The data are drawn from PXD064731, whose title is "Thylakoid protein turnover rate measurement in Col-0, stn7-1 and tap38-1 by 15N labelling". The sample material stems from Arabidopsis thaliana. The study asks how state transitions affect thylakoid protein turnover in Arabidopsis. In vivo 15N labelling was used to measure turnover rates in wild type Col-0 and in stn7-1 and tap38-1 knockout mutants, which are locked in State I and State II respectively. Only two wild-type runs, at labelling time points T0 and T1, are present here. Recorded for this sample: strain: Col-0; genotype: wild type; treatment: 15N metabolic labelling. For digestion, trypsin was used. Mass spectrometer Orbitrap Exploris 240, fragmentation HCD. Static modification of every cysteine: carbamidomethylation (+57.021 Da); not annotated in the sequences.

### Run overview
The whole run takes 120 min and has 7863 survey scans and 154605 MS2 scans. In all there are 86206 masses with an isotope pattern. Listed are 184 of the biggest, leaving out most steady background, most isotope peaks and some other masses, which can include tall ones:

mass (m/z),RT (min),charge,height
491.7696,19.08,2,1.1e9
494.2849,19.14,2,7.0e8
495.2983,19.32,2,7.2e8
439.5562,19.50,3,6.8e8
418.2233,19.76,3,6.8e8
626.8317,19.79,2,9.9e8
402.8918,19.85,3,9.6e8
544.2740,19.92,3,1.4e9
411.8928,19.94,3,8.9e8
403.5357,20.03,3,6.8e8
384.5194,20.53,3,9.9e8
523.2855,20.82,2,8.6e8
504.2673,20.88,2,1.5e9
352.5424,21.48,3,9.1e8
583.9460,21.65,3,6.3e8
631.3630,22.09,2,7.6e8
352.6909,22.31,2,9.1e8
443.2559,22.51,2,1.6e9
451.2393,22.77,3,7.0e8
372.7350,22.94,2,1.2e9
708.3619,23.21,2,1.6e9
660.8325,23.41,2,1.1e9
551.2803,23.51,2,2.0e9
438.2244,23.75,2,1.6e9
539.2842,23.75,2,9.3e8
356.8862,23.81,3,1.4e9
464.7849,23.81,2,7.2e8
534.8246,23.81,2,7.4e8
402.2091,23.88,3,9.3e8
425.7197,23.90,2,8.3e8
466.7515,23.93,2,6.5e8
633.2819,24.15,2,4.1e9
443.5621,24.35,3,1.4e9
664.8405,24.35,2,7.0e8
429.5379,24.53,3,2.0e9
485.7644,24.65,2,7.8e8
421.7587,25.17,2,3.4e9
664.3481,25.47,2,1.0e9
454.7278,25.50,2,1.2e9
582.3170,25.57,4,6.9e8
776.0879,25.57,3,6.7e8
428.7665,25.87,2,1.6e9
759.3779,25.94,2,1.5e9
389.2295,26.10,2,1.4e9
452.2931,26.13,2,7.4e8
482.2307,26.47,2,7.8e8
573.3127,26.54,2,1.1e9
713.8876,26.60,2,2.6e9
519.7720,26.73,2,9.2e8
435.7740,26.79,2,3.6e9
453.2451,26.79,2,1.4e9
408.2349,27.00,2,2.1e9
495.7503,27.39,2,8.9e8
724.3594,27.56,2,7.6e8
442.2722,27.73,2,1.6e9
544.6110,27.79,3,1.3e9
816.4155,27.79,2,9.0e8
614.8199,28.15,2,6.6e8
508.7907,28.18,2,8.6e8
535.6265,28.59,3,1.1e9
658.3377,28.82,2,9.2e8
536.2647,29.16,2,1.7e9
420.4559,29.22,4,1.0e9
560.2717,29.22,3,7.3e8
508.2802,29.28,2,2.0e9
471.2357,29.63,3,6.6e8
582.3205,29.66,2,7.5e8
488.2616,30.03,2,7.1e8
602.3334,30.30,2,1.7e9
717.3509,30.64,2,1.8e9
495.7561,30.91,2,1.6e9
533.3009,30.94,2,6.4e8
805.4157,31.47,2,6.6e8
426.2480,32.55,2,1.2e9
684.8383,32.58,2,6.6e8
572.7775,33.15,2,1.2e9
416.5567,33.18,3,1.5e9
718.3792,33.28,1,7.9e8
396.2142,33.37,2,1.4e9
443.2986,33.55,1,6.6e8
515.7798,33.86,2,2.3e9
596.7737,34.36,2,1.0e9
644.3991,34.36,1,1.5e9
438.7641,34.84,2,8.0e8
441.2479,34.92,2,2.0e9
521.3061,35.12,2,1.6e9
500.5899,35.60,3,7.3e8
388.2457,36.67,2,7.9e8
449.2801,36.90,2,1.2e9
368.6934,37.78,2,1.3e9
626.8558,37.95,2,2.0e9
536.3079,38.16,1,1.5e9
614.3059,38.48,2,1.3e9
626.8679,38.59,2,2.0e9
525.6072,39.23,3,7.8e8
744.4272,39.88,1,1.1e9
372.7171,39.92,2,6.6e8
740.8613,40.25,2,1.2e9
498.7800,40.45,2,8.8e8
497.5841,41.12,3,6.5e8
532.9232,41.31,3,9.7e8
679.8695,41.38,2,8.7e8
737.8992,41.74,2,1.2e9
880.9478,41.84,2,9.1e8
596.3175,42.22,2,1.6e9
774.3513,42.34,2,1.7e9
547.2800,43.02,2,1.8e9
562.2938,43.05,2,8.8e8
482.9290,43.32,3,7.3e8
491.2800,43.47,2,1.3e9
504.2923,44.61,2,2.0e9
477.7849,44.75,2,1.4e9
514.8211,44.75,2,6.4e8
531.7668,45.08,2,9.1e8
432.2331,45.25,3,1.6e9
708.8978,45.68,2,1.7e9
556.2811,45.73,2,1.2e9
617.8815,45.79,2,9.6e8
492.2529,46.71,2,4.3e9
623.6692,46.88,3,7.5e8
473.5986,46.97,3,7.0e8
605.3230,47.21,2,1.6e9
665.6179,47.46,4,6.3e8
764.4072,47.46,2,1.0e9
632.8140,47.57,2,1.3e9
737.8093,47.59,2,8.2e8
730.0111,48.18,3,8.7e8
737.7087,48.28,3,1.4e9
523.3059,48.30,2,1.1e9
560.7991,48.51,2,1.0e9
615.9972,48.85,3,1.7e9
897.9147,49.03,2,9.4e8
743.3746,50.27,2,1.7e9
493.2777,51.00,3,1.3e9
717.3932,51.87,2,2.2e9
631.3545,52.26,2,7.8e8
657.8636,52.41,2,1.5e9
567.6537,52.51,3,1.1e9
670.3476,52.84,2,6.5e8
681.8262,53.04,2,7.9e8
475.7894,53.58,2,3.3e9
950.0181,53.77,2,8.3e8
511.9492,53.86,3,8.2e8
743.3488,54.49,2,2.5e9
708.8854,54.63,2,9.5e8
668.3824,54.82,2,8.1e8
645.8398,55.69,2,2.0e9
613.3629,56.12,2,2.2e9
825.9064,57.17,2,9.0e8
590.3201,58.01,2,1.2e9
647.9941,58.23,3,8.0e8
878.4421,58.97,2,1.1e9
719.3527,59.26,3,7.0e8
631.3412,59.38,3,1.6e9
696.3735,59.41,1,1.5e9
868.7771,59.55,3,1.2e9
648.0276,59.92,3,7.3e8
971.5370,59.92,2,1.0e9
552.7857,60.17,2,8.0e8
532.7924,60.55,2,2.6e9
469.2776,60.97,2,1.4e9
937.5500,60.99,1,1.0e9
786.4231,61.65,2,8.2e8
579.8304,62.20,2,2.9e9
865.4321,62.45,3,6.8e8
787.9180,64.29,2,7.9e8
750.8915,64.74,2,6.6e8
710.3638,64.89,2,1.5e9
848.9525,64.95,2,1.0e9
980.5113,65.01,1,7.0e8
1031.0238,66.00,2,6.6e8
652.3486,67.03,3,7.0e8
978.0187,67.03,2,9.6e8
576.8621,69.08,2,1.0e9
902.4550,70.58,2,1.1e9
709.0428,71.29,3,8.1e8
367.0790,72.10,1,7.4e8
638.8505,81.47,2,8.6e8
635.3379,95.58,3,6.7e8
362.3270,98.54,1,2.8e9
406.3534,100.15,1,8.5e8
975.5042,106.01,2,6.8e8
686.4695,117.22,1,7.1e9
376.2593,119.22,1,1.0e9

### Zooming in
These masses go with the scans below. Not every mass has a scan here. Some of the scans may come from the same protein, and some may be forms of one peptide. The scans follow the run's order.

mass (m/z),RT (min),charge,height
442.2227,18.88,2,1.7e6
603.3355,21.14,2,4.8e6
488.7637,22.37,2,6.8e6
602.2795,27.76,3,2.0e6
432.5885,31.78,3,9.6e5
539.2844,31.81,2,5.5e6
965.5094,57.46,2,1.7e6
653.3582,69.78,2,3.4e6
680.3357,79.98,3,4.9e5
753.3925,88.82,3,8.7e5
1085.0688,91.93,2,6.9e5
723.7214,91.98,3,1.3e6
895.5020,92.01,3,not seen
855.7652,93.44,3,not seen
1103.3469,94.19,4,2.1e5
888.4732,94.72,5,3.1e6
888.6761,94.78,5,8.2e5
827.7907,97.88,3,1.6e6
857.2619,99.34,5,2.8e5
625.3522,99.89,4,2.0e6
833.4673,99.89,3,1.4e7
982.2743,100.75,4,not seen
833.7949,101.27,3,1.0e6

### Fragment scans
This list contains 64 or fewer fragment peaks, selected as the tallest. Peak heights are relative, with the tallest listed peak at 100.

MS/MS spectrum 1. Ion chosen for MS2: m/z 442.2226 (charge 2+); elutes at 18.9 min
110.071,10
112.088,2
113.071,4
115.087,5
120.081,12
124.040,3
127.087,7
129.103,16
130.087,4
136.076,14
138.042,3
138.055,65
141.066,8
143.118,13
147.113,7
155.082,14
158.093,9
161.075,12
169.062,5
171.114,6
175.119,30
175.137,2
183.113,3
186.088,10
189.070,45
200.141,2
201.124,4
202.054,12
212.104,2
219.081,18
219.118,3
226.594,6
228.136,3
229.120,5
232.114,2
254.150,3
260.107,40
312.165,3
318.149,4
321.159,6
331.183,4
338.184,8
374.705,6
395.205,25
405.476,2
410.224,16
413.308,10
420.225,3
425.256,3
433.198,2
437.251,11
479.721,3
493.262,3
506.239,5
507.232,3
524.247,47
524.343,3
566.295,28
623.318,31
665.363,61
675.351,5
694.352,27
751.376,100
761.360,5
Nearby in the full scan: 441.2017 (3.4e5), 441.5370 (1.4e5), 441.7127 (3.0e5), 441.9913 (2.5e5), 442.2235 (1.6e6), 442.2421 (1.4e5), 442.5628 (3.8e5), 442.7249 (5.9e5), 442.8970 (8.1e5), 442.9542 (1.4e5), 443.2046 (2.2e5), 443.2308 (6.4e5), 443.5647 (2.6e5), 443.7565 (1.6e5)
Proposed peptide: AM[Oxidation]VEVYR - high, 99%
Protein: hypothetical protein (AXX17_At2g22160, A0A178VTP7)
Matched peaks:
- 112.09: R-NH3 immonium
- 136.08: Y immonium
- 155.08: b2-CH4SO+
- 158.09: y1-NH3+
- 175.12: y1+
- 219.08: b2+
- 254.15: b3-CH4SO+
- 318.15: b3+
- 321.16: y2-NH3+
- 338.18: y2+
- 410.22: p-CH4SO++
- 420.23: y3-NH3+
- 437.25: y3+
- 566.30: y4+
- 665.36: y5+

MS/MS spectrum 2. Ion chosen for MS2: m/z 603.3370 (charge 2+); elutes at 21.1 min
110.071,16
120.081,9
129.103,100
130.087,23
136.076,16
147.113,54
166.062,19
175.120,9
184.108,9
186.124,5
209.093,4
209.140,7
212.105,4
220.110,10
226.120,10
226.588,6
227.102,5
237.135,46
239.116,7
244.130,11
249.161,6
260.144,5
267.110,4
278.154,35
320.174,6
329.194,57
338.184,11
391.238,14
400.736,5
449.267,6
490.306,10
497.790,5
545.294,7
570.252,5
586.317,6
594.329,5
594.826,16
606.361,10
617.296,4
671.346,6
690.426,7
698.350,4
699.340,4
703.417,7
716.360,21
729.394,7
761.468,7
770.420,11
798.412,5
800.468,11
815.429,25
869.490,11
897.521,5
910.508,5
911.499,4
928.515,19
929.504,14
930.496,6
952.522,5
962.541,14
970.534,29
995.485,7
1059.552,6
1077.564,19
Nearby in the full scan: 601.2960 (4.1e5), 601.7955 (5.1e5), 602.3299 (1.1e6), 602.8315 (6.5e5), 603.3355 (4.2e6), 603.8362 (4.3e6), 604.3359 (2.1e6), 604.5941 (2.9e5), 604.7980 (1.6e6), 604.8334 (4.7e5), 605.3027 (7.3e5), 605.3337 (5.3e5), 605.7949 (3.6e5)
Proposed peptide: KDSNATVVLMK - high, 99%
Protein: hypothetical protein (AXX17_At2g22160, A0A178VTP7)
Matched peaks:
- 129.10: y1-H2O+
- 130.09: y1-NH3+
- 147.11: y1+
- 226.12: b2-H2O+
- 227.10: b2-NH3+
- 244.13: b2+
- 260.14: y2-H2O+
- 278.15: y2+
- 391.24: y3+
- 490.31: y4+
- 594.33: p-H2O++
- 594.83: p-NH3++
- 617.30: b6+
- 690.43: y6+
- 698.35: b7-H2O+
- 699.34: b7-NH3+
- 716.36: b7+
- 761.47: y7+
- 815.43: b8+
- 910.51: b9-H2O+
- 928.52: b9+
- 962.54: y9+
- 1059.55: b10+
- 1077.56: y10+

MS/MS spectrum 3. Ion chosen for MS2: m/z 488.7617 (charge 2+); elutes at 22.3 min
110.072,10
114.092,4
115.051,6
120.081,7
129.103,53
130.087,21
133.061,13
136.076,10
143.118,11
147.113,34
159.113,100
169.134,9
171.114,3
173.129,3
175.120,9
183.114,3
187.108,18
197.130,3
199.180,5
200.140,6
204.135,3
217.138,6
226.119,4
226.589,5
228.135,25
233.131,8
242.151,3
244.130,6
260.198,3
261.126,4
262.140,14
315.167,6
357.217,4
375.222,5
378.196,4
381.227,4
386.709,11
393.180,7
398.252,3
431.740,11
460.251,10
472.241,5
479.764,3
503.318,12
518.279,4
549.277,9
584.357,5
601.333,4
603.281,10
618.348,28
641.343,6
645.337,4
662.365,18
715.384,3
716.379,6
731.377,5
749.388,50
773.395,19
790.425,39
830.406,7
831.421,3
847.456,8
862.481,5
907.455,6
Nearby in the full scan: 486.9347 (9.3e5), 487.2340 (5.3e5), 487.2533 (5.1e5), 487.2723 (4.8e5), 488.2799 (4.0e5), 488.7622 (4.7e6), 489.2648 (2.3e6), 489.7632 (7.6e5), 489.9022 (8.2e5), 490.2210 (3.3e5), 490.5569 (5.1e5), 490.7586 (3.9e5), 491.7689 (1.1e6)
Proposed peptide: GGLMDKLDK - high, 99%
Protein: hypothetical protein (AXX17_At2g22160, A0A178VTP7)
Matched peaks:
- 115.05: b2+
- 129.10: y1-H2O+
- 130.09: y1-NH3+
- 147.11: y1+
- 200.14: a3+
- 228.14: b3+
- 244.13: y2-H2O+
- 262.14: y2+
- 357.22: y3-H2O+
- 375.22: y3+
- 431.74: y7++
- 460.25: y8++
- 472.24: DKLD internal
- 503.32: y4+
- 618.35: y5+
- 715.38: b7+
- 731.38: y6-H2O+
- 749.39: y6+
- 830.41: b8+
- 862.48: y7+

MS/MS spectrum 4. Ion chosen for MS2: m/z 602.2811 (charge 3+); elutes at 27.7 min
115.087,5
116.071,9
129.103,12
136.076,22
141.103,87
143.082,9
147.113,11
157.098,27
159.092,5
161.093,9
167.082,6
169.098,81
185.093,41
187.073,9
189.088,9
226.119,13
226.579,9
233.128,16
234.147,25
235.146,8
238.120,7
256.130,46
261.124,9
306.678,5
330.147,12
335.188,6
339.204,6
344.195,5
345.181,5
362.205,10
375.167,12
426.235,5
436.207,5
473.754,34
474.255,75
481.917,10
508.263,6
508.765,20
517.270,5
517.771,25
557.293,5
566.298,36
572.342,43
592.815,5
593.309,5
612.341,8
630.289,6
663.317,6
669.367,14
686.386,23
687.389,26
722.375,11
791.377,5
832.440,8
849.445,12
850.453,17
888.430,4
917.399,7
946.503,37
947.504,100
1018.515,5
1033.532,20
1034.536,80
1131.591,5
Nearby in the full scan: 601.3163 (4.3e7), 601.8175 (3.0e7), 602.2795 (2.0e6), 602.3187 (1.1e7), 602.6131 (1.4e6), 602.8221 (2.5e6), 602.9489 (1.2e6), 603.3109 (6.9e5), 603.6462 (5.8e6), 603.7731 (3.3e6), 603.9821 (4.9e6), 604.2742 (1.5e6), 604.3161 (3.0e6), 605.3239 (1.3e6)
Proposed peptide: SLYHTEDAPQEMVER - low, 50%
Protein: Eukaryotic translation initiation factor 3 subunit E (TIF3E1, Q9C5Z3), if the peptide is right
Matched peaks:
- 136.08: Y immonium
- 436.21: y7-NH3++
- 663.32: y5+
- 791.38: y6+
- 888.43: y7+
- 917.40: b8+

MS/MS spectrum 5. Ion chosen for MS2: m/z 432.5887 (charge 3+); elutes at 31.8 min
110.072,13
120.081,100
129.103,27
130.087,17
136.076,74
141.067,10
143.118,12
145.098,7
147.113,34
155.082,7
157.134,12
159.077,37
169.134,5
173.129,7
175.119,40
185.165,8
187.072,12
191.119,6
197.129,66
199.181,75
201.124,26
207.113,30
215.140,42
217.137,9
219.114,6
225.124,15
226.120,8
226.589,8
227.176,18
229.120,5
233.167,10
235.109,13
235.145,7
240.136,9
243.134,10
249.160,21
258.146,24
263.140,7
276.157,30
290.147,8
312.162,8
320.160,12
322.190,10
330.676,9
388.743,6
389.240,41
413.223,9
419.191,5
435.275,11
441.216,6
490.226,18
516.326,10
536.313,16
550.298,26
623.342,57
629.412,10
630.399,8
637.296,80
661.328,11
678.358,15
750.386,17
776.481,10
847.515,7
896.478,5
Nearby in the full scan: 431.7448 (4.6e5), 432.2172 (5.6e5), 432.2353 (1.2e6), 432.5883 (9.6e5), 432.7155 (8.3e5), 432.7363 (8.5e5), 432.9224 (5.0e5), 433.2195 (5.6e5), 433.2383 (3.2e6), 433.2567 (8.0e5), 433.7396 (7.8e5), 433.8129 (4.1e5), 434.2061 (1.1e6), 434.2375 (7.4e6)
Proposed peptide: YLATAFIVNKR - high, 98%
Protein: Eukaryotic translation initiation factor 3 subunit E (TIF3E1, Q9C5Z3)
Matched peaks:
- 120.08: F immonium
- 136.08: Y immonium
- 175.12: y1+
- 249.16: a2+
- 320.16: TAF internal
- 388.74: y6++
- 516.33: y4+
- 629.41: y5+
- 776.48: y6+
- 847.52: y7+

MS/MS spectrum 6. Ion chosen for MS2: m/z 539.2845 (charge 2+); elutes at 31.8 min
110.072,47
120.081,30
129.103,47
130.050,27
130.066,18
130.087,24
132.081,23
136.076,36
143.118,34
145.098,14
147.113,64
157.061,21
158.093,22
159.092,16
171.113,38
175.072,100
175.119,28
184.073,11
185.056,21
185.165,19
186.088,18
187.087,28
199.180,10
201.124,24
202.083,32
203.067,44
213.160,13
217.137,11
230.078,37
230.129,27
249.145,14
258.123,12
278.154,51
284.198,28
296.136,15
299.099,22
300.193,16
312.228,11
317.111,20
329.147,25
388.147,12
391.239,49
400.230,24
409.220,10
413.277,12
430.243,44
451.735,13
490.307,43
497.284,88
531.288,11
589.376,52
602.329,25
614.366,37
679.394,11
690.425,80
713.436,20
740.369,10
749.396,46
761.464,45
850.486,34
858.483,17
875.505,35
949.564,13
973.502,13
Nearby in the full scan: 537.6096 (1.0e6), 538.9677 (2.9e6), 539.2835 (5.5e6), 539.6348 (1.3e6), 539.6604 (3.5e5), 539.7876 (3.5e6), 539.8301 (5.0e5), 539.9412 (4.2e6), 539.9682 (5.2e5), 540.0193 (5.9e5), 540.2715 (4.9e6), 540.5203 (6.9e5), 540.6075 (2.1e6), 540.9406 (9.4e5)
Against scan 2, the neutral mass is about 128.11 Da lighter. Recurring here: scan 2's y1+, y2+, y3+, y4+, y6+ and y7+.
Proposed peptide: DSNATVVLMK - high, 99%
Protein: hypothetical protein (AXX17_At2g22160, A0A178VTP7)
Matched peaks:
- 129.10: y1-H2O+
- 130.09: y1-NH3+
- 147.11: y1+
- 175.07: a2+
- 185.06: b2-H2O+
- 203.07: b2+
- 278.15: y2+
- 299.10: b3-H2O+
- 300.19: TVV internal
- 312.23: VVL internal
- 317.11: b3+
- 388.15: b4+
- 391.24: y3+
- 413.28: TVVL internal
- 490.31: y4+
- 589.38: y5+
- 690.43: y6+
- 761.46: y7+
- 858.48: y8-NH3+
- 875.51: y8+
Probable second peptide in the scan: VALVYGQM[Oxidation]NEPPGAR (3+, m/z 539.94): b2+ 171.11, y1+ 175.12, b3+ 284.20, y4+ 400.23, y5+ 497.28, y7+ 740.37

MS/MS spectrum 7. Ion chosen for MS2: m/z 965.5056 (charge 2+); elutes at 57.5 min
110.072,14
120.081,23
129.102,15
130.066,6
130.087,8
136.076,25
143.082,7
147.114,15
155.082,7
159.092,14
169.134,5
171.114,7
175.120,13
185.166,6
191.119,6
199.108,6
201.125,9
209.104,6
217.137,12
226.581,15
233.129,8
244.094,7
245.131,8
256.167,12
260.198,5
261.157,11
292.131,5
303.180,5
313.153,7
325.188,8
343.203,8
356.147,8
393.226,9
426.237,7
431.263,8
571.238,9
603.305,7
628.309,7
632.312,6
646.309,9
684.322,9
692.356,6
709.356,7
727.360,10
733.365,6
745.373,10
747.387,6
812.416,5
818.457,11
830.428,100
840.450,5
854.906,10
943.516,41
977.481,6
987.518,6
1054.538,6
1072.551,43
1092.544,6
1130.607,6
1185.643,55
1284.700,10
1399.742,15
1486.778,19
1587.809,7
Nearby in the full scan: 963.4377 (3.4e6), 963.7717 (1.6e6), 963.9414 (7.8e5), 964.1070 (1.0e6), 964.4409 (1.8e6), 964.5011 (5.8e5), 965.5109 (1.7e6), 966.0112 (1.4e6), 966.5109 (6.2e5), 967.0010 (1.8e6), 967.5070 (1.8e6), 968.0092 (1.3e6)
Proposed peptide: AALSTSDVIELPTQDQ[Deamidated]LK - low, 55% / AALSTSDVIELPTQ[Deamidated]DQLK - low, 40%
Protein: Protein HHL1, chloroplastic (HHL1, Q8LDL0)
Matched peaks for the leading candidate:
- 129.10: y1-H2O+
- 130.09: y1-NH3+
- 143.08: b2+
- 147.11: y1+
- 171.11: PT-CO internal
- 199.11: PT internal
- 201.13: LS internal
- 244.09: QD internal
- 256.17: b3+
- 260.20: y2+
- 325.19: b4-H2O+
- 343.20: b4+
- 426.24: b5-H2O+
- 571.24: PTQDQ[Deamidated] internal
- 628.31: b7-H2O+
- 646.31: b7+
- 684.32: PTQDQ[Deamidated]L internal
- 727.36: b8-H2O+
- 733.37: y6+
- 745.37: b8+
- 812.42: y7-H2O+
- 830.43: y7+
- 840.45: b9-H2O+
- 943.52: y8+
- 987.52: b10+
- 1054.54: y9-H2O+
- 1072.55: y9+
- 1185.64: y10+
- 1284.70: y11+
- 1399.74: y12+
- 1486.78: y13+
- 1587.81: y14+

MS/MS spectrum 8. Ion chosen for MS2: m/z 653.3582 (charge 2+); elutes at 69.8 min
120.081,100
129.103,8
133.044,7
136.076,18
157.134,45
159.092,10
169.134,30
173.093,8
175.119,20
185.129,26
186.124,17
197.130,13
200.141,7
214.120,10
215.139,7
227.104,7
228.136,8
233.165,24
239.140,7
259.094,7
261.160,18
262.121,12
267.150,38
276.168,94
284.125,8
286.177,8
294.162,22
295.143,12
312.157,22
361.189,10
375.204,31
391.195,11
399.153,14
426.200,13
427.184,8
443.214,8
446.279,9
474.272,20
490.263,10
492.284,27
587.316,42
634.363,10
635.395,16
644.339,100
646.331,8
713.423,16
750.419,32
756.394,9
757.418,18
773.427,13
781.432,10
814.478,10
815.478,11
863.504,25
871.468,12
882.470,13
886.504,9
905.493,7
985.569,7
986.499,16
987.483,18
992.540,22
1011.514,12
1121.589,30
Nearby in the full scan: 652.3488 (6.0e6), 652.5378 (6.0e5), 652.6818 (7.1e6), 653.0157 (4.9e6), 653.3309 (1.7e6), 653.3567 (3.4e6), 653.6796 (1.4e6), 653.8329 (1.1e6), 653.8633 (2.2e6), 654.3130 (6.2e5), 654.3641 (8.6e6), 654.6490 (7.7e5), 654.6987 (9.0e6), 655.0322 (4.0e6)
Proposed peptide: ALEELDSLFLR - high, 99%
Protein: hypothetical protein (AXX17_At2g22160, A0A178VTP7)
Matched peaks:
- 120.08: F immonium
- 157.13: a2+
- 175.12: y1+
- 185.13: b2+
- 286.18: a3+
- 443.21: b4+
- 635.40: y5+
- 750.42: y6+
- 863.50: y7+
- 992.54: y8+
- 1121.59: y9+
Probable second peptide in the scan: FFETFAAPFTK (2+, m/z 653.33): b2+ 295.14, y4+ 492.28, y6+ 634.36, y7+ 781.43, y8+ 882.47, y9+ 1011.51

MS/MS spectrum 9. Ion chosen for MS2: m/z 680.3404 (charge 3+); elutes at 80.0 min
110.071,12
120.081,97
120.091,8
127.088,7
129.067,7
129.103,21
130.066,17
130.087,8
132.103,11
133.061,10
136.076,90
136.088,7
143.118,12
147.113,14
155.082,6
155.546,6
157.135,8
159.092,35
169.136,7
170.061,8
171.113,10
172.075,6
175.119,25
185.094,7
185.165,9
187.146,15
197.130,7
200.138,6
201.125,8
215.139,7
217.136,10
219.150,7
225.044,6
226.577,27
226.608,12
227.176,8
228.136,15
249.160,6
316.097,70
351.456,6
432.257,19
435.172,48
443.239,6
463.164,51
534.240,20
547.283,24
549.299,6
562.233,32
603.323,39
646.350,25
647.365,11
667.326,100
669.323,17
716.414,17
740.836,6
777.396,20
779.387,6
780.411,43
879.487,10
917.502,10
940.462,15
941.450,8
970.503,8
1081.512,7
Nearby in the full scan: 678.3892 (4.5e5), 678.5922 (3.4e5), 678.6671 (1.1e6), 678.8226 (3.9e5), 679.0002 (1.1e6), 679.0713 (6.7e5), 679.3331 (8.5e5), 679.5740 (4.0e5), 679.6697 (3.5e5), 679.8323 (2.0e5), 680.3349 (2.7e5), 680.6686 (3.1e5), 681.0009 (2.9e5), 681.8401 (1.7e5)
Proposed peptide: DGPGGTLATVTEYMVN[Deamidated]GSLR - fairly high, 90%
Protein: RAF-like serine/threonine-protein kinase 24 (RAF24, O64768)
Matched peaks:
- 136.08: Y immonium
- 175.12: y1+
- 432.26: y4+
- 547.28: y5+
- 646.35: y6+
- 669.32: b8+
- 777.40: y7+
- 940.46: y8+
- 970.50: b11+
- 1081.51: b12-H2O+

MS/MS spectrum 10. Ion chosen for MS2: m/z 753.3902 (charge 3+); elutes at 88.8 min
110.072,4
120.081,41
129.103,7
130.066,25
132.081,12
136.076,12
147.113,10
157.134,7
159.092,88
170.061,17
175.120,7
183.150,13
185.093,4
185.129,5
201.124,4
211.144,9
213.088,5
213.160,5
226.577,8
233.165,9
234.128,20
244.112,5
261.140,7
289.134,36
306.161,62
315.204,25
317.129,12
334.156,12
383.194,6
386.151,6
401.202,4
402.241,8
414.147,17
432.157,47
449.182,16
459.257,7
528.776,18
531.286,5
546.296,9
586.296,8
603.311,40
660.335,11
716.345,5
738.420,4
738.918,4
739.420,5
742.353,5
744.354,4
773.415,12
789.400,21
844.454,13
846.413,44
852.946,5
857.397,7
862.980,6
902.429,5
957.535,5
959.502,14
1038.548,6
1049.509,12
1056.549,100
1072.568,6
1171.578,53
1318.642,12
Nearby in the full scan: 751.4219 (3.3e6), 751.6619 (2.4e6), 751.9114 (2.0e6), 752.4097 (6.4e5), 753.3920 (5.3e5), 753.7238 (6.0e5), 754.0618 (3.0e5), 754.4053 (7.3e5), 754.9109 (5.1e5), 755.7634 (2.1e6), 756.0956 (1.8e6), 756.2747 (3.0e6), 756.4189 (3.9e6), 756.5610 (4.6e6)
Proposed peptide: LASEILMQNWDIALEELNR - high, 99%
Protein: Eukaryotic translation initiation factor 3 subunit E (TIF3E1, Q9C5Z3)
Matched peaks:
- 157.13: a2+
- 159.09: W immonium
- 175.12: y1+
- 185.13: b2+
- 383.19: b4-H2O+
- 401.20: b4+
- 402.24: y3+
- 531.29: y4+
- 660.34: y5+
- 742.35: y12-NH3++
- 773.42: y6+
- 844.45: y7+
- 957.54: y8+
- 1072.57: y9+

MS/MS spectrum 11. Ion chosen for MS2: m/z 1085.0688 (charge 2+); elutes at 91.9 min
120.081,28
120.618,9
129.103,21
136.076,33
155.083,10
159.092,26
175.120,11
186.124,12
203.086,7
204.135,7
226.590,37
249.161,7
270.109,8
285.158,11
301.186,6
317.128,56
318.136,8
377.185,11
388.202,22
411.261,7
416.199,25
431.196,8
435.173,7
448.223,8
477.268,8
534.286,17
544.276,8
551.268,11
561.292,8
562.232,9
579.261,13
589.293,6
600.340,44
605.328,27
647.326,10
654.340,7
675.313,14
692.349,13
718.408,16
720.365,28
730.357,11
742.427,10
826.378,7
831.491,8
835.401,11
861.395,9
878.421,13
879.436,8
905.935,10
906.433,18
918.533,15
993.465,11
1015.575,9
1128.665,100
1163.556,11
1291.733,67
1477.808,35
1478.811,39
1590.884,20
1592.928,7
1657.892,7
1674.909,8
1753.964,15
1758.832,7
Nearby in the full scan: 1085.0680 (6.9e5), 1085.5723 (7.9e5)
Proposed peptide: MANVYLWYPLSIIAGGTTAK - fairly high, 90%
Protein: Protein HHL1, chloroplastic (HHL1, Q8LDL0)
Matched peaks:
- 129.10: y1-H2O+
- 136.08: Y immonium
- 159.09: W immonium
- 203.09: b2+
- 285.16: ANV internal
- 301.19: y3-H2O+
- 317.13: b3+
- 377.19: NVY internal
- 388.20: a4+
- 411.26: PLSI internal
- 416.20: b4+
- 448.22: ANVY internal
- 477.27: y5+
- 534.29: y6+
- 551.27: a5+
- 562.23: b5-NH3+
- 579.26: b5+
- 605.33: y7+
- 675.31: b6-NH3+
- 692.35: b6+
- 718.41: y8+
- 831.49: y9+
- 861.40: b7-NH3+
- 878.42: b7+
- 918.53: y10+
- 1128.67: y12+
- 1291.73: y13+
- 1477.81: y14+
- 1478.81: y14+ iso1
- 1590.88: y15+
- 1753.96: y16+

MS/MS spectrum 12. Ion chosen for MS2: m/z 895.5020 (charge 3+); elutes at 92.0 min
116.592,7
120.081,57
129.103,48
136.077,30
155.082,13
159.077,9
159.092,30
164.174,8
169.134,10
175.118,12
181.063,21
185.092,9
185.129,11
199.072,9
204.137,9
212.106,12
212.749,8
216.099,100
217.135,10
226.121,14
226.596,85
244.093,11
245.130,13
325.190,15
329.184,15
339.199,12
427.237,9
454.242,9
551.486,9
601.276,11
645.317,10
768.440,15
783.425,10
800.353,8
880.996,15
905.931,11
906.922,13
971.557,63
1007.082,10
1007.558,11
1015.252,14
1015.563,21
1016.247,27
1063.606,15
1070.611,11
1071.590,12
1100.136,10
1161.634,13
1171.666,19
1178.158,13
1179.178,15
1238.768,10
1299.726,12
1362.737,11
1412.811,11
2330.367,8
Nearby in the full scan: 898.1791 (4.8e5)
Proposed peptide: SQLGTALTALDSLLQTVPSQVLDKGK via the M+1 peak - fairly high, 90%
Protein: hypothetical protein (AXX17_At2g22160, A0A178VTP7)
Matched peaks:
- 129.10: y1-H2O+
- 199.07: b2-NH3+
- 204.14: y2+
- 216.10: b2+
- 329.18: b3+
- 971.56: y9+
- 1007.08: y19++
- 1063.61: y20++
- 1070.61: y10+
- 1171.67: y11+
- 1178.16: y23++
- 1299.73: y12+
- 1412.81: y13+

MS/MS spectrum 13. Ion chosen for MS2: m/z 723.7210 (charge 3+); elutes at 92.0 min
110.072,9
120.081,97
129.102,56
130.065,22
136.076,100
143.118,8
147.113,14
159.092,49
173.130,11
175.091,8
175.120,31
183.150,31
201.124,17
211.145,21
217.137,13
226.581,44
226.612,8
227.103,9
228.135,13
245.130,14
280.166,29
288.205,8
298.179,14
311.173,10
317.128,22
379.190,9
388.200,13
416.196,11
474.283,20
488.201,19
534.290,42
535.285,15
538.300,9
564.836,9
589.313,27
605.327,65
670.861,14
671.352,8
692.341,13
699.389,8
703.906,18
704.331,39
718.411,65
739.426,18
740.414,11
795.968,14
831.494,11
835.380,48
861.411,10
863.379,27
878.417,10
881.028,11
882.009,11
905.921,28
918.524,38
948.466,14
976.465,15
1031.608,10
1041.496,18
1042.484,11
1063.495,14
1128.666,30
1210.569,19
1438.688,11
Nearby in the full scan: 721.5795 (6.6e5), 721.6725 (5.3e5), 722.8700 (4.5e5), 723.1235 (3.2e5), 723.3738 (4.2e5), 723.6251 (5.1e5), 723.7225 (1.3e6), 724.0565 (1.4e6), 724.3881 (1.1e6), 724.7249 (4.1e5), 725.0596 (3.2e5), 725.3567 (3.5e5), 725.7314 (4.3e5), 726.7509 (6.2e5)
The same neutral mass as scan 11, in a different charge state and at about the same time. Recurring here: that scan's b6+, b7+, y6+, y7+, y8+, y9+, y10+ and y12+.
Proposed peptide: MANVYLWYPLSIIAGGTTAK - high, 99%
Protein: Protein HHL1, chloroplastic (HHL1, Q8LDL0)
Matched peaks:
- 129.10: y1-H2O+
- 136.08: Y immonium
- 147.11: y1+
- 159.09: W immonium
- 175.09: a2+
- 201.12: y2-NH3+
- 280.17: PLS-H2O internal
- 298.18: PLS internal
- 317.13: b3+
- 388.20: a4+
- 416.20: b4+
- 534.29: y6+
- 564.84: y12++
- 605.33: y7+
- 692.34: b6+
- 718.41: y8+
- 831.49: y9+
- 878.42: b7+
- 918.52: y10+
- 1031.61: y11+
- 1041.50: b8+
- 1128.67: y12+

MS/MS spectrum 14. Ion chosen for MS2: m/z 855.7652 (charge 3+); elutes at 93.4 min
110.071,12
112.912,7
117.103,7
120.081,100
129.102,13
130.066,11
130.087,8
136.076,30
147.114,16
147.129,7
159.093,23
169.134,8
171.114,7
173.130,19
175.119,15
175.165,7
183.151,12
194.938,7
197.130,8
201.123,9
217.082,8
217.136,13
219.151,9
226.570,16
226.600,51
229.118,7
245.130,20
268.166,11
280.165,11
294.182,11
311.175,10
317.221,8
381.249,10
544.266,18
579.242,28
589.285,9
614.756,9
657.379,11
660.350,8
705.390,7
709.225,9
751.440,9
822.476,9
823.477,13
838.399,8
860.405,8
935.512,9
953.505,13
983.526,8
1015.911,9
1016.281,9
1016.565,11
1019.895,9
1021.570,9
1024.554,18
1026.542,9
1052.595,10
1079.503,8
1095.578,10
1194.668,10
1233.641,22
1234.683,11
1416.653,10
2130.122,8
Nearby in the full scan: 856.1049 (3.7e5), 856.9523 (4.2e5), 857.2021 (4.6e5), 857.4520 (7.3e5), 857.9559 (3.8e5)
Proposed peptide: IDVDTPGTEVAAETAAAMASASLVFK - fairly high, 90%
Protein: Endoglucanase 10 (At1g75680, Q8LCP6)
Matched peaks:
- 120.08: F immonium
- 129.10: y1-H2O+
- 130.09: y1-NH3+
- 147.11: y1+
- 197.13: y3++
- 201.12: a2+
- 229.12: b2+
- 294.18: y2+
- 544.27: b5+
- 751.44: y7+
- 822.48: y8+
- 935.51: y9-H2O+
- 953.51: y9+
- 1024.55: y10+
- 1095.58: y11+

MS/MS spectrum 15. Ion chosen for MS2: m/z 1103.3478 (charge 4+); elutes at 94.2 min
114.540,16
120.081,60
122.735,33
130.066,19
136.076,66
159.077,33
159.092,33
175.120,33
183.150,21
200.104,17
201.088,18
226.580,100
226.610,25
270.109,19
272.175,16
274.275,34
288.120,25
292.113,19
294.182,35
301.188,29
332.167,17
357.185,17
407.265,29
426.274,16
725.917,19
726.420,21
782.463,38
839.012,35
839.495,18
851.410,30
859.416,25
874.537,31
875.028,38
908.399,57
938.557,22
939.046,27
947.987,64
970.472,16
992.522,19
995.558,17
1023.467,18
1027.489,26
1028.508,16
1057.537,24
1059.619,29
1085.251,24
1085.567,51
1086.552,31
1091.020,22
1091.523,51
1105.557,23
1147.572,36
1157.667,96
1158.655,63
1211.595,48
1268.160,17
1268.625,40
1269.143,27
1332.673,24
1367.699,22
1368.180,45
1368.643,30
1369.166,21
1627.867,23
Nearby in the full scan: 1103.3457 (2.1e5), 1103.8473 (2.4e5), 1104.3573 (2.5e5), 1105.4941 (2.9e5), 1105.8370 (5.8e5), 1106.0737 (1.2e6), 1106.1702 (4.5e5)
Proposed peptide: KKLDPLEAYVPPVILAQLQIQDLEGFLNVEKPEFEACR - fairly high, 90%
Protein: hypothetical protein (AXX17_At2g22160, A0A178VTP7)
Matched peaks:
- 120.08: F immonium
- 136.08: Y immonium
- 175.12: y1+
- 294.18: VPP internal
- 407.27: PPVI internal
- 426.27: ILAQ internal
- 725.92: b13++
- 726.42: b13++ iso1
- 782.46: b14++
- 839.01: b15++
- 874.54: b16++
- 908.40: y7+
- 938.56: b17++
- 1085.25: y28+++
- 1091.02: y18++
- 1091.52: y18++ iso1
- 1147.57: y19++
- 1157.67: b10+
- 1211.60: y20++
- 1268.16: y21++
- 1367.70: y23++

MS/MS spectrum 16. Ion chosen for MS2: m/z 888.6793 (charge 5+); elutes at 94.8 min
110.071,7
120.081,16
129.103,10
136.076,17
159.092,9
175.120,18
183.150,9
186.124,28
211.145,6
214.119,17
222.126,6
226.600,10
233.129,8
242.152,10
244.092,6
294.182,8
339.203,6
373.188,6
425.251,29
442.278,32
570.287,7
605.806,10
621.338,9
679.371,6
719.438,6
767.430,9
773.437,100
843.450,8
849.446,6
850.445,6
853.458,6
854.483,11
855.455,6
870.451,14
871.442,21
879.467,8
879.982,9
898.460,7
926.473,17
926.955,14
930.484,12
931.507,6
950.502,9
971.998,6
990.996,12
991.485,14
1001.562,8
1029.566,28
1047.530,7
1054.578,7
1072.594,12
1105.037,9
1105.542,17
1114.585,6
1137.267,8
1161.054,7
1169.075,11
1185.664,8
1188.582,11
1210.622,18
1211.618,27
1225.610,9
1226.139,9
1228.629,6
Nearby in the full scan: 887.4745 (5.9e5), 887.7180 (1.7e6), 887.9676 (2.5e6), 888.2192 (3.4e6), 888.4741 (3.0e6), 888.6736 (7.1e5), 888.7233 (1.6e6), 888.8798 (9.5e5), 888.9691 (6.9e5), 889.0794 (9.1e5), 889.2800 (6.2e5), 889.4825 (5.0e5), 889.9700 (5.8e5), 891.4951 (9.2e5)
Proposed peptide: KLDPLEAYVPPVILAQLQIQDLEGFLNVEKPEFEACRR via the M+1 peak - medium, 80%
Protein: hypothetical protein (AXX17_At2g22160, A0A178VTP7), if the peptide is right
Matched peaks:
- 120.08: F immonium
- 136.08: Y immonium
- 175.12: y1+
- 294.18: VPP internal
- 339.20: b3-H2O+
- 679.37: b6-NH3+
- 767.43: b7+
- 926.47: y15++
- 930.48: b8+
- 991.00: y16++
- 1029.57: b9+
- 1047.53: y17++
- 1105.04: y18++
- 1105.54: y18++ iso1
- 1137.27: y29+++
- 1169.08: y19++
- 1225.61: y20++

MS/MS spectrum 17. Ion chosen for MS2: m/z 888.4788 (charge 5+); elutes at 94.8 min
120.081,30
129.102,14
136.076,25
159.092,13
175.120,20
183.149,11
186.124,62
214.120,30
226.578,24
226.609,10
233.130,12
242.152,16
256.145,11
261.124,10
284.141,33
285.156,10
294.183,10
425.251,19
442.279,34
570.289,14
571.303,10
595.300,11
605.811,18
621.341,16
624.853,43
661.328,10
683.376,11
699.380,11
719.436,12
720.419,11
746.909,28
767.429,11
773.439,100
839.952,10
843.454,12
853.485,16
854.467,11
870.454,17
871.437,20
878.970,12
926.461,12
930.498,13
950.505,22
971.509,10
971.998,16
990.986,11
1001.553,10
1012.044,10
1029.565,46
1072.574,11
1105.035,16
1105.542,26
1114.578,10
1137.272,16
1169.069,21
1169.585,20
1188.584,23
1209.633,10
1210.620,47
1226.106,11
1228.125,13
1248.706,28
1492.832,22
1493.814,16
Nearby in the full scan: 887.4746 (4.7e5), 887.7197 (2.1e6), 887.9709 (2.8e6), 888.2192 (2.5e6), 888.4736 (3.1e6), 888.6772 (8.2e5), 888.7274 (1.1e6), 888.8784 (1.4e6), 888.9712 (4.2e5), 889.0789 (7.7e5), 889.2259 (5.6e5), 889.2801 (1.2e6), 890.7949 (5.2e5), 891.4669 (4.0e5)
Proposed peptide: KLDPLEAYVPPVILAQLQIQDLEGFLNVEKPEFEACRR - fairly high, 90%
Protein: hypothetical protein (AXX17_At2g22160, A0A178VTP7)
Matched peaks:
- 120.08: F immonium
- 136.08: Y immonium
- 175.12: y1+
- 661.33: y10++
- 767.43: b7+
- 926.46: y15++
- 930.50: b8+
- 990.99: y16++
- 1029.57: b9+
- 1072.57: y27+++
- 1105.04: y18++
- 1105.54: y18++ iso1
- 1137.27: y29+++
- 1169.07: y19++

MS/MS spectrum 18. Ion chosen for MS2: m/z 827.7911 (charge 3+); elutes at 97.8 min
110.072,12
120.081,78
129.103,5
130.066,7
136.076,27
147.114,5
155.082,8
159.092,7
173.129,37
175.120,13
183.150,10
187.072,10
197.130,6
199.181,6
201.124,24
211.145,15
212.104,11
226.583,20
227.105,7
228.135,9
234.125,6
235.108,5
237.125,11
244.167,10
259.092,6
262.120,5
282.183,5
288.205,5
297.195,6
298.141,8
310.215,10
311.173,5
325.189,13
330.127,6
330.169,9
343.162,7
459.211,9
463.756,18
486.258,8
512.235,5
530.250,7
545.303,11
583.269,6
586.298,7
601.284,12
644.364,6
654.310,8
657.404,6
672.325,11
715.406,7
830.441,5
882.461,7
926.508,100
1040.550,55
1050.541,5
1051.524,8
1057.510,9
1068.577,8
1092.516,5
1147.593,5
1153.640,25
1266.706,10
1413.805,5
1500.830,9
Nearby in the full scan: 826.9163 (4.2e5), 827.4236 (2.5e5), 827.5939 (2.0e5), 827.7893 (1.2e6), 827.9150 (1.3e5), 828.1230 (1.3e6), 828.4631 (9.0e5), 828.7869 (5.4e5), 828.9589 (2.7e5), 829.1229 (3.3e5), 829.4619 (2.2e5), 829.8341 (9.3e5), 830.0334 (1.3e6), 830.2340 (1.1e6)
Proposed peptide: SLEEAAAPLVSFLLNPNAVQELR - high, 99%
Protein: Eukaryotic translation initiation factor 3 subunit E (TIF3E1, Q9C5Z3)
Matched peaks:
- 120.08: F immonium
- 173.13: a2+
- 175.12: y1+
- 183.15: PL-CO internal
- 201.12: b2+
- 211.15: PL internal
- 212.10: NP internal
- 228.14: LN internal
- 235.11: SF internal
- 259.09: EE internal
- 282.18: APL internal
- 288.21: y2+
- 310.22: PLV internal
- 311.17: AAAP internal
- 325.19: LNP internal
- 330.17: b3+
- 343.16: EAAA internal
- 459.21: b4+
- 463.76: y8++
- 512.24: b5-H2O+
- 530.25: b5+
- 545.30: y4+
- 583.27: b6-H2O+
- 601.28: b6+
- 644.36: y5+
- 654.31: b7-H2O+
- 657.40: PLVSFL internal
- 672.33: b7+
- 715.41: y6+
- 882.46: b9+
- 926.51: y8+
- 1040.55: y9+
- 1050.54: b11-H2O+
- 1068.58: b11+
- 1153.64: y10+
- 1266.71: y11+
- 1413.81: y12+
- 1500.83: y13+

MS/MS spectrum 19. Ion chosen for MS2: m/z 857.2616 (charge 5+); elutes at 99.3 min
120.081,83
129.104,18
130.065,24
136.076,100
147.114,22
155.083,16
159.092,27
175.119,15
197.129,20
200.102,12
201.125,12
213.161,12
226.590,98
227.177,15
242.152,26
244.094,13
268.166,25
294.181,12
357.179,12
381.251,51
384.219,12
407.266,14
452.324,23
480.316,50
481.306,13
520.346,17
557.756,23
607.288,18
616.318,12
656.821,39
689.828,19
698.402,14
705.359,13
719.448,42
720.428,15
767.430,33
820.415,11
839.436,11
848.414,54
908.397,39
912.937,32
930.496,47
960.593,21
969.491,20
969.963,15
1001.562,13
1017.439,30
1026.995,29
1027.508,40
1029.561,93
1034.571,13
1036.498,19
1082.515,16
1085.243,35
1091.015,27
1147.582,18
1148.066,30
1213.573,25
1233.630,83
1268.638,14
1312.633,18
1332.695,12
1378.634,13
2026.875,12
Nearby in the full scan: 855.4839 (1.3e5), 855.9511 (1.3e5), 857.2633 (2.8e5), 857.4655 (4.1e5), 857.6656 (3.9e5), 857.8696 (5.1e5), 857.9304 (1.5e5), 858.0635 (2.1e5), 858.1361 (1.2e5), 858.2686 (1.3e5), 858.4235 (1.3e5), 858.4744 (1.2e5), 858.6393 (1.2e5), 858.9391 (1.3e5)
Against scan 15, this peptide measures about 128.09 Da lighter. The peaks in common include that scan's y1+, y7+, y18++, y19++ and y28+++. Moved by the same mass: that scan's b10+ to 1029.56 (b9+ here).
Proposed peptide: KLDPLEAYVPPVILAQLQIQDLEGFLNVEKPEFEACR - fairly high, 90%
Protein: hypothetical protein (AXX17_At2g22160, A0A178VTP7)
Matched peaks:
- 120.08: F immonium
- 136.08: Y immonium
- 175.12: y1+
- 294.18: VPP internal
- 357.18: IQD internal
- 384.22: b7++
- 407.27: PPVI internal
- 689.83: y11++
- 767.43: b7+
- 848.41: y14++
- 908.40: y7+
- 912.94: y15++
- 930.50: b8+
- 969.49: y16++
- 1027.00: y17++
- 1029.56: b9+
- 1036.50: y8+
- 1082.52: y18-NH3++
- 1085.24: y28+++
- 1091.02: y18++
- 1147.58: y19++
- 1378.63: y11+

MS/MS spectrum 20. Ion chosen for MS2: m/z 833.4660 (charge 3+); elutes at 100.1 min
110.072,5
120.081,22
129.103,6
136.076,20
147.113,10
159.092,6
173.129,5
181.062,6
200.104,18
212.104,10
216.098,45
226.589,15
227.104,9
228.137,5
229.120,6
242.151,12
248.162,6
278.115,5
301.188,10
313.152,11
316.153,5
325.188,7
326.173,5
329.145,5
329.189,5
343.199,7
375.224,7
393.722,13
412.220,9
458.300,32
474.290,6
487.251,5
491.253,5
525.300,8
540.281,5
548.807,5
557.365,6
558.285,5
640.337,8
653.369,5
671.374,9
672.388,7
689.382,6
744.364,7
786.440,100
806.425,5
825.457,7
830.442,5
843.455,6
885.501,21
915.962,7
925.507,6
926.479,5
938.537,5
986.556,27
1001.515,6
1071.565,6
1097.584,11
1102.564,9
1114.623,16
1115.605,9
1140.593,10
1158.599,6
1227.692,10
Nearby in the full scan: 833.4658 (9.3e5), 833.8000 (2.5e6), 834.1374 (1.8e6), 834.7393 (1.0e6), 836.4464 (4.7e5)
Proposed peptide: SQLGTALTALDSLLQTVPSQVLDK - high, 99%
Protein: hypothetical protein (AXX17_At2g22160, A0A178VTP7)
Matched peaks:
- 129.10: y1-H2O+
- 147.11: y1+
- 216.10: b2+
- 229.12: LD internal
- 242.15: QL internal
- 301.19: a3+
- 313.15: PSQ internal
- 325.19: LQT-H2O internal
- 343.20: LQT internal
- 375.22: y3+
- 393.72: y7++
- 412.22: VPSQ internal
- 474.29: y4+
- 487.25: b5+
- 525.30: PSQVL internal
- 540.28: b6-H2O+
- 548.81: y10-H2O++
- 558.29: b6+
- 653.37: b7-H2O+
- 671.37: b7+
- 689.38: y6+
- 786.44: y7+
- 825.46: b9-H2O+
- 843.46: b9+
- 885.50: y8+
- 938.54: b10-H2O+
- 986.56: y9+
- 1071.57: b11+
- 1097.58: y10-NH3+
- 1114.62: y10+
- 1140.59: b12-H2O+
- 1158.60: b12+
- 1227.69: y11+

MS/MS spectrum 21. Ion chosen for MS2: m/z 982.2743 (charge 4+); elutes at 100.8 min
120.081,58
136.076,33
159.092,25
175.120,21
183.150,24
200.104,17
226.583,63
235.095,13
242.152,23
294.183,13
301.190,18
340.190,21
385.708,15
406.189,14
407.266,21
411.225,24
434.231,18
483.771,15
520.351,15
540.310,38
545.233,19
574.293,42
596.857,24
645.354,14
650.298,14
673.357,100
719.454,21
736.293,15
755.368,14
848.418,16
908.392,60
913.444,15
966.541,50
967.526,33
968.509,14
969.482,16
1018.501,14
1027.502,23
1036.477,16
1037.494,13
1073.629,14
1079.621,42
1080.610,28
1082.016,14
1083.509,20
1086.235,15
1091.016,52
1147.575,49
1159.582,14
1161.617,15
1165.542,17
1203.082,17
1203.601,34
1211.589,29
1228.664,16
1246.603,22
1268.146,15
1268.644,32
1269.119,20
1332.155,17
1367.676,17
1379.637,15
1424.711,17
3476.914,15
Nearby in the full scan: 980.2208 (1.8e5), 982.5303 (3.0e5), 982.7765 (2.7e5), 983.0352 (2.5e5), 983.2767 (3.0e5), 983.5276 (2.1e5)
Against scan 19, the neutral mass is about 356.20 Da lighter. Recurring here: scan 19's y1+, y7+, y8+, y14++, y16++, y18++ and y19++. Moved by the same mass: that scan's b7+ to 411.23 (b4+ here), b8+ to 574.29 (b5+ here), b9+ to 673.36 (b6+ here).
Proposed peptide: PLEAYVPPVILAQLQIQDLEGFLNVEKPEFEACR - high, 99%
Protein: hypothetical protein (AXX17_At2g22160, A0A178VTP7)
Matched peaks:
- 120.08: F immonium
- 136.08: Y immonium
- 175.12: y1+
- 183.15: a2+
- 200.10: AQ internal
- 242.15: QL internal
- 294.18: VPP internal
- 340.19: b3+
- 406.19: y3+
- 407.27: PPVI internal
- 411.23: b4+
- 520.35: PPVIL internal
- 574.29: b5+
- 673.36: b6+
- 848.42: y14++
- 908.39: y7+
- 966.54: b9+
- 969.48: y16++
- 1036.48: y8+
- 1079.62: b10+
- 1082.02: y18-H2O++
- 1091.02: y18++
- 1147.58: y19++
- 1165.54: y9+
- 1203.08: y20-NH3++
- 1211.59: y20++
- 1246.60: y10-H2O+
- 1268.15: y21++
- 1268.64: y21++ iso1
- 1332.16: y22++
- 1367.68: y23++

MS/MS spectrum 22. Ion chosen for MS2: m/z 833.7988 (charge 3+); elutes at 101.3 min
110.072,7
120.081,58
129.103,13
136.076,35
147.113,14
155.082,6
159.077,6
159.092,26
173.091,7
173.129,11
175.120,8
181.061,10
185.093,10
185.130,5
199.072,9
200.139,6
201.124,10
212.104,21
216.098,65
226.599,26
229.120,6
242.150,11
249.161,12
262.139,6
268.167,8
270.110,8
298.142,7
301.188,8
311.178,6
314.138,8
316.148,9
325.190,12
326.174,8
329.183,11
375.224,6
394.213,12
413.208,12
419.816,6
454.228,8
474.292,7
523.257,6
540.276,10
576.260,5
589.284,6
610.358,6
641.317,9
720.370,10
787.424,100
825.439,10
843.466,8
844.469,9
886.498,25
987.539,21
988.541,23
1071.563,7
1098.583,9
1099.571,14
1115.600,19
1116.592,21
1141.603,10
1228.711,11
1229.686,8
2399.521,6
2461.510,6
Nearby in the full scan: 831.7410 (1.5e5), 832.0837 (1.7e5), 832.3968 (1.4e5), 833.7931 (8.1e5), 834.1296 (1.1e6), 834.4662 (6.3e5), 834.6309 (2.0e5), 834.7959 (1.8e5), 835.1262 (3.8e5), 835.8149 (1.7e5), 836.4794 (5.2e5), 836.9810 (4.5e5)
Against scan 20, this peptide measures about 1.00 Da heavier. Shared peaks include scan 20's b2+, b9+, b11+, y1+, y3+ and y4+. Shifted by that mass, divided by the ion's charge: scan 20's y7+ to 787.42, y7++ to 394.21, y8+ to 886.50, y9+ to 987.54, y10+ to 1115.60.
Proposed peptide: SQLGTALTALDSLLQTVPSQ[Deamidated]VLDK - fairly high, 95%
Protein: hypothetical protein (AXX17_At2g22160, A0A178VTP7)
Matched peaks:
- 129.10: y1-H2O+
- 147.11: y1+
- 199.07: b2-NH3+
- 216.10: b2+
- 262.14: y2+
- 298.14: LDS-H2O internal
- 301.19: a3+
- 314.14: PSQ[Deamidated] internal
- 316.15: LDS internal
- 329.18: b3+
- 375.22: y3+
- 394.21: y7++
- 474.29: y4+
- 540.28: b6-H2O+
- 641.32: PSQ[Deamidated]VLD internal
- 787.42: y7+
- 825.44: b9-H2O+
- 843.47: b9+
- 886.50: y8+
- 987.54: y9+
- 988.54: y9+ iso1
- 1071.56: b11+
- 1098.58: y10-NH3+
- 1115.60: y10+

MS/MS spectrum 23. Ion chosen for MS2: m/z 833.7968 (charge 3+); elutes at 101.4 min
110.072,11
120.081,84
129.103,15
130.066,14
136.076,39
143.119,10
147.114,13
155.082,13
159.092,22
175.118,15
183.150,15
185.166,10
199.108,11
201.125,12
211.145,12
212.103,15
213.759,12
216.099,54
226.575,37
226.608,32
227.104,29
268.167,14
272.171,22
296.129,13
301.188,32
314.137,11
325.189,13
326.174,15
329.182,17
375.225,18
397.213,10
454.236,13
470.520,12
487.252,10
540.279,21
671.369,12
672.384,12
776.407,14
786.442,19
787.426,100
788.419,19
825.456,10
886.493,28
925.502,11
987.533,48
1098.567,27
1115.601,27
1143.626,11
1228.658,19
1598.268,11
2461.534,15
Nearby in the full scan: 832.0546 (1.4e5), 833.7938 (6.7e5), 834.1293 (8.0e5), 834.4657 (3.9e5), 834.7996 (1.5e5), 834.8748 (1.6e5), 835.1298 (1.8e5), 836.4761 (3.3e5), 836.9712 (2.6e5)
Same precursor as scan 22 and at about the same time. Recurring here: that scan's b2+, b3+, y1+, y3+, y7+, y8+, y9+ and y10+.
Proposed peptide: SQLGTALTALDSLLQTVPSQ[Deamidated]VLDK - fairly high, 85%
Protein: hypothetical protein (AXX17_At2g22160, A0A178VTP7)
Matched peaks:
- 129.10: y1-H2O+
- 147.11: y1+
- 201.13: SL internal
- 216.10: b2+
- 301.19: a3+
- 314.14: PSQ[Deamidated] internal
- 329.18: b3+
- 375.23: y3+
- 487.25: b5+
- 540.28: b6-H2O+
- 671.37: b7+
- 787.43: y7+
- 825.46: b9-H2O+
- 886.49: y8+
- 987.53: y9+
- 1098.57: y10-NH3+
- 1115.60: y10+

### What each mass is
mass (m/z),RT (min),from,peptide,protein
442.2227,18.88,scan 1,AM[Oxidation]VEVYR,hypothetical protein (A0A178VTP7)
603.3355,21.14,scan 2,KDSNATVVLMK,hypothetical protein (A0A178VTP7)
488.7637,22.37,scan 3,GGLMDKLDK,hypothetical protein (A0A178VTP7)
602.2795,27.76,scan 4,SLYHTEDAPQEMVER (only a guess),"TIF3E1, if the peptide is right"
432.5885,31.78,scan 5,YLATAFIVNKR,TIF3E1
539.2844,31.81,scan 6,DSNATVVLMK,hypothetical protein (A0A178VTP7)
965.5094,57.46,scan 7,AALSTSDVIELPTQDQ[Deamidated]LK (site uncertain),HHL1
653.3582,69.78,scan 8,ALEELDSLFLR,hypothetical protein (A0A178VTP7)
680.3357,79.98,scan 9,DGPGGTLATVTEYMVN[Deamidated]GSLR,RAF24
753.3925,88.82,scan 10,LASEILMQNWDIALEELNR,TIF3E1
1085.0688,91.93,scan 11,MANVYLWYPLSIIAGGTTAK,HHL1
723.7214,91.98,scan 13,MANVYLWYPLSIIAGGTTAK,HHL1
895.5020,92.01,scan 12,SQLGTALTALDSLLQTVPSQVLDKGK via the M+1 peak,hypothetical protein (A0A178VTP7)
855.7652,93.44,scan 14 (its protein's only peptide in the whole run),IDVDTPGTEVAAETAAAMASASLVFK,At1g75680 (rests on one peptide)
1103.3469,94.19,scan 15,KKLDPLEAYVPPVILAQLQIQDLEGFLNVEKPEFEACR,hypothetical protein (A0A178VTP7)
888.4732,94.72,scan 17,KLDPLEAYVPPVILAQLQIQDLEGFLNVEKPEFEACRR,hypothetical protein (A0A178VTP7)
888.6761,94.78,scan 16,KLDPLEAYVPPVILAQLQIQDLEGFLNVEKPEFEACRR via the M+1 peak (uncertain),"hypothetical protein (A0A178VTP7), if the peptide is right"
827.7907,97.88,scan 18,SLEEAAAPLVSFLLNPNAVQELR,TIF3E1
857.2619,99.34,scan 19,KLDPLEAYVPPVILAQLQIQDLEGFLNVEKPEFEACR,hypothetical protein (A0A178VTP7)
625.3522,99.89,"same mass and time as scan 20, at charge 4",SQLGTALTALDSLLQTVPSQVLDK,hypothetical protein (A0A178VTP7)
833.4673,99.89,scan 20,SQLGTALTALDSLLQTVPSQVLDK,hypothetical protein (A0A178VTP7)
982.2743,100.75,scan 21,PLEAYVPPVILAQLQIQDLEGFLNVEKPEFEACR,hypothetical protein (A0A178VTP7)
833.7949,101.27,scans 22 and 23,SQLGTALTALDSLLQTVPSQ[Deamidated]VLDK,hypothetical protein (A0A178VTP7)

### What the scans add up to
- Scans 1, 2, 3, 6, 8, 12, 15, 17, 19, 20, 21, 22 and 23: 11 peptides of hypothetical protein (AXX17_At2g22160, A0A178VTP7). These scans cover residues 58-66, 71-109, 149-159 and 163-206 of its 230 residues. Scan 16 may belong here too.
- Scans 5, 10 and 18: 3 peptides of Eukaryotic translation initiation factor 3 subunit E (TIF3E1, Q9C5Z3). These scans cover residues 88-110, 175-193 and 257-267 of its 441 residues. Scan 4 may belong here too.
- Scans 7, 11 and 13: 2 peptides of Protein HHL1, chloroplastic (HHL1, Q8LDL0). These scans cover residues 89-108 and 173-190 of its 231 residues.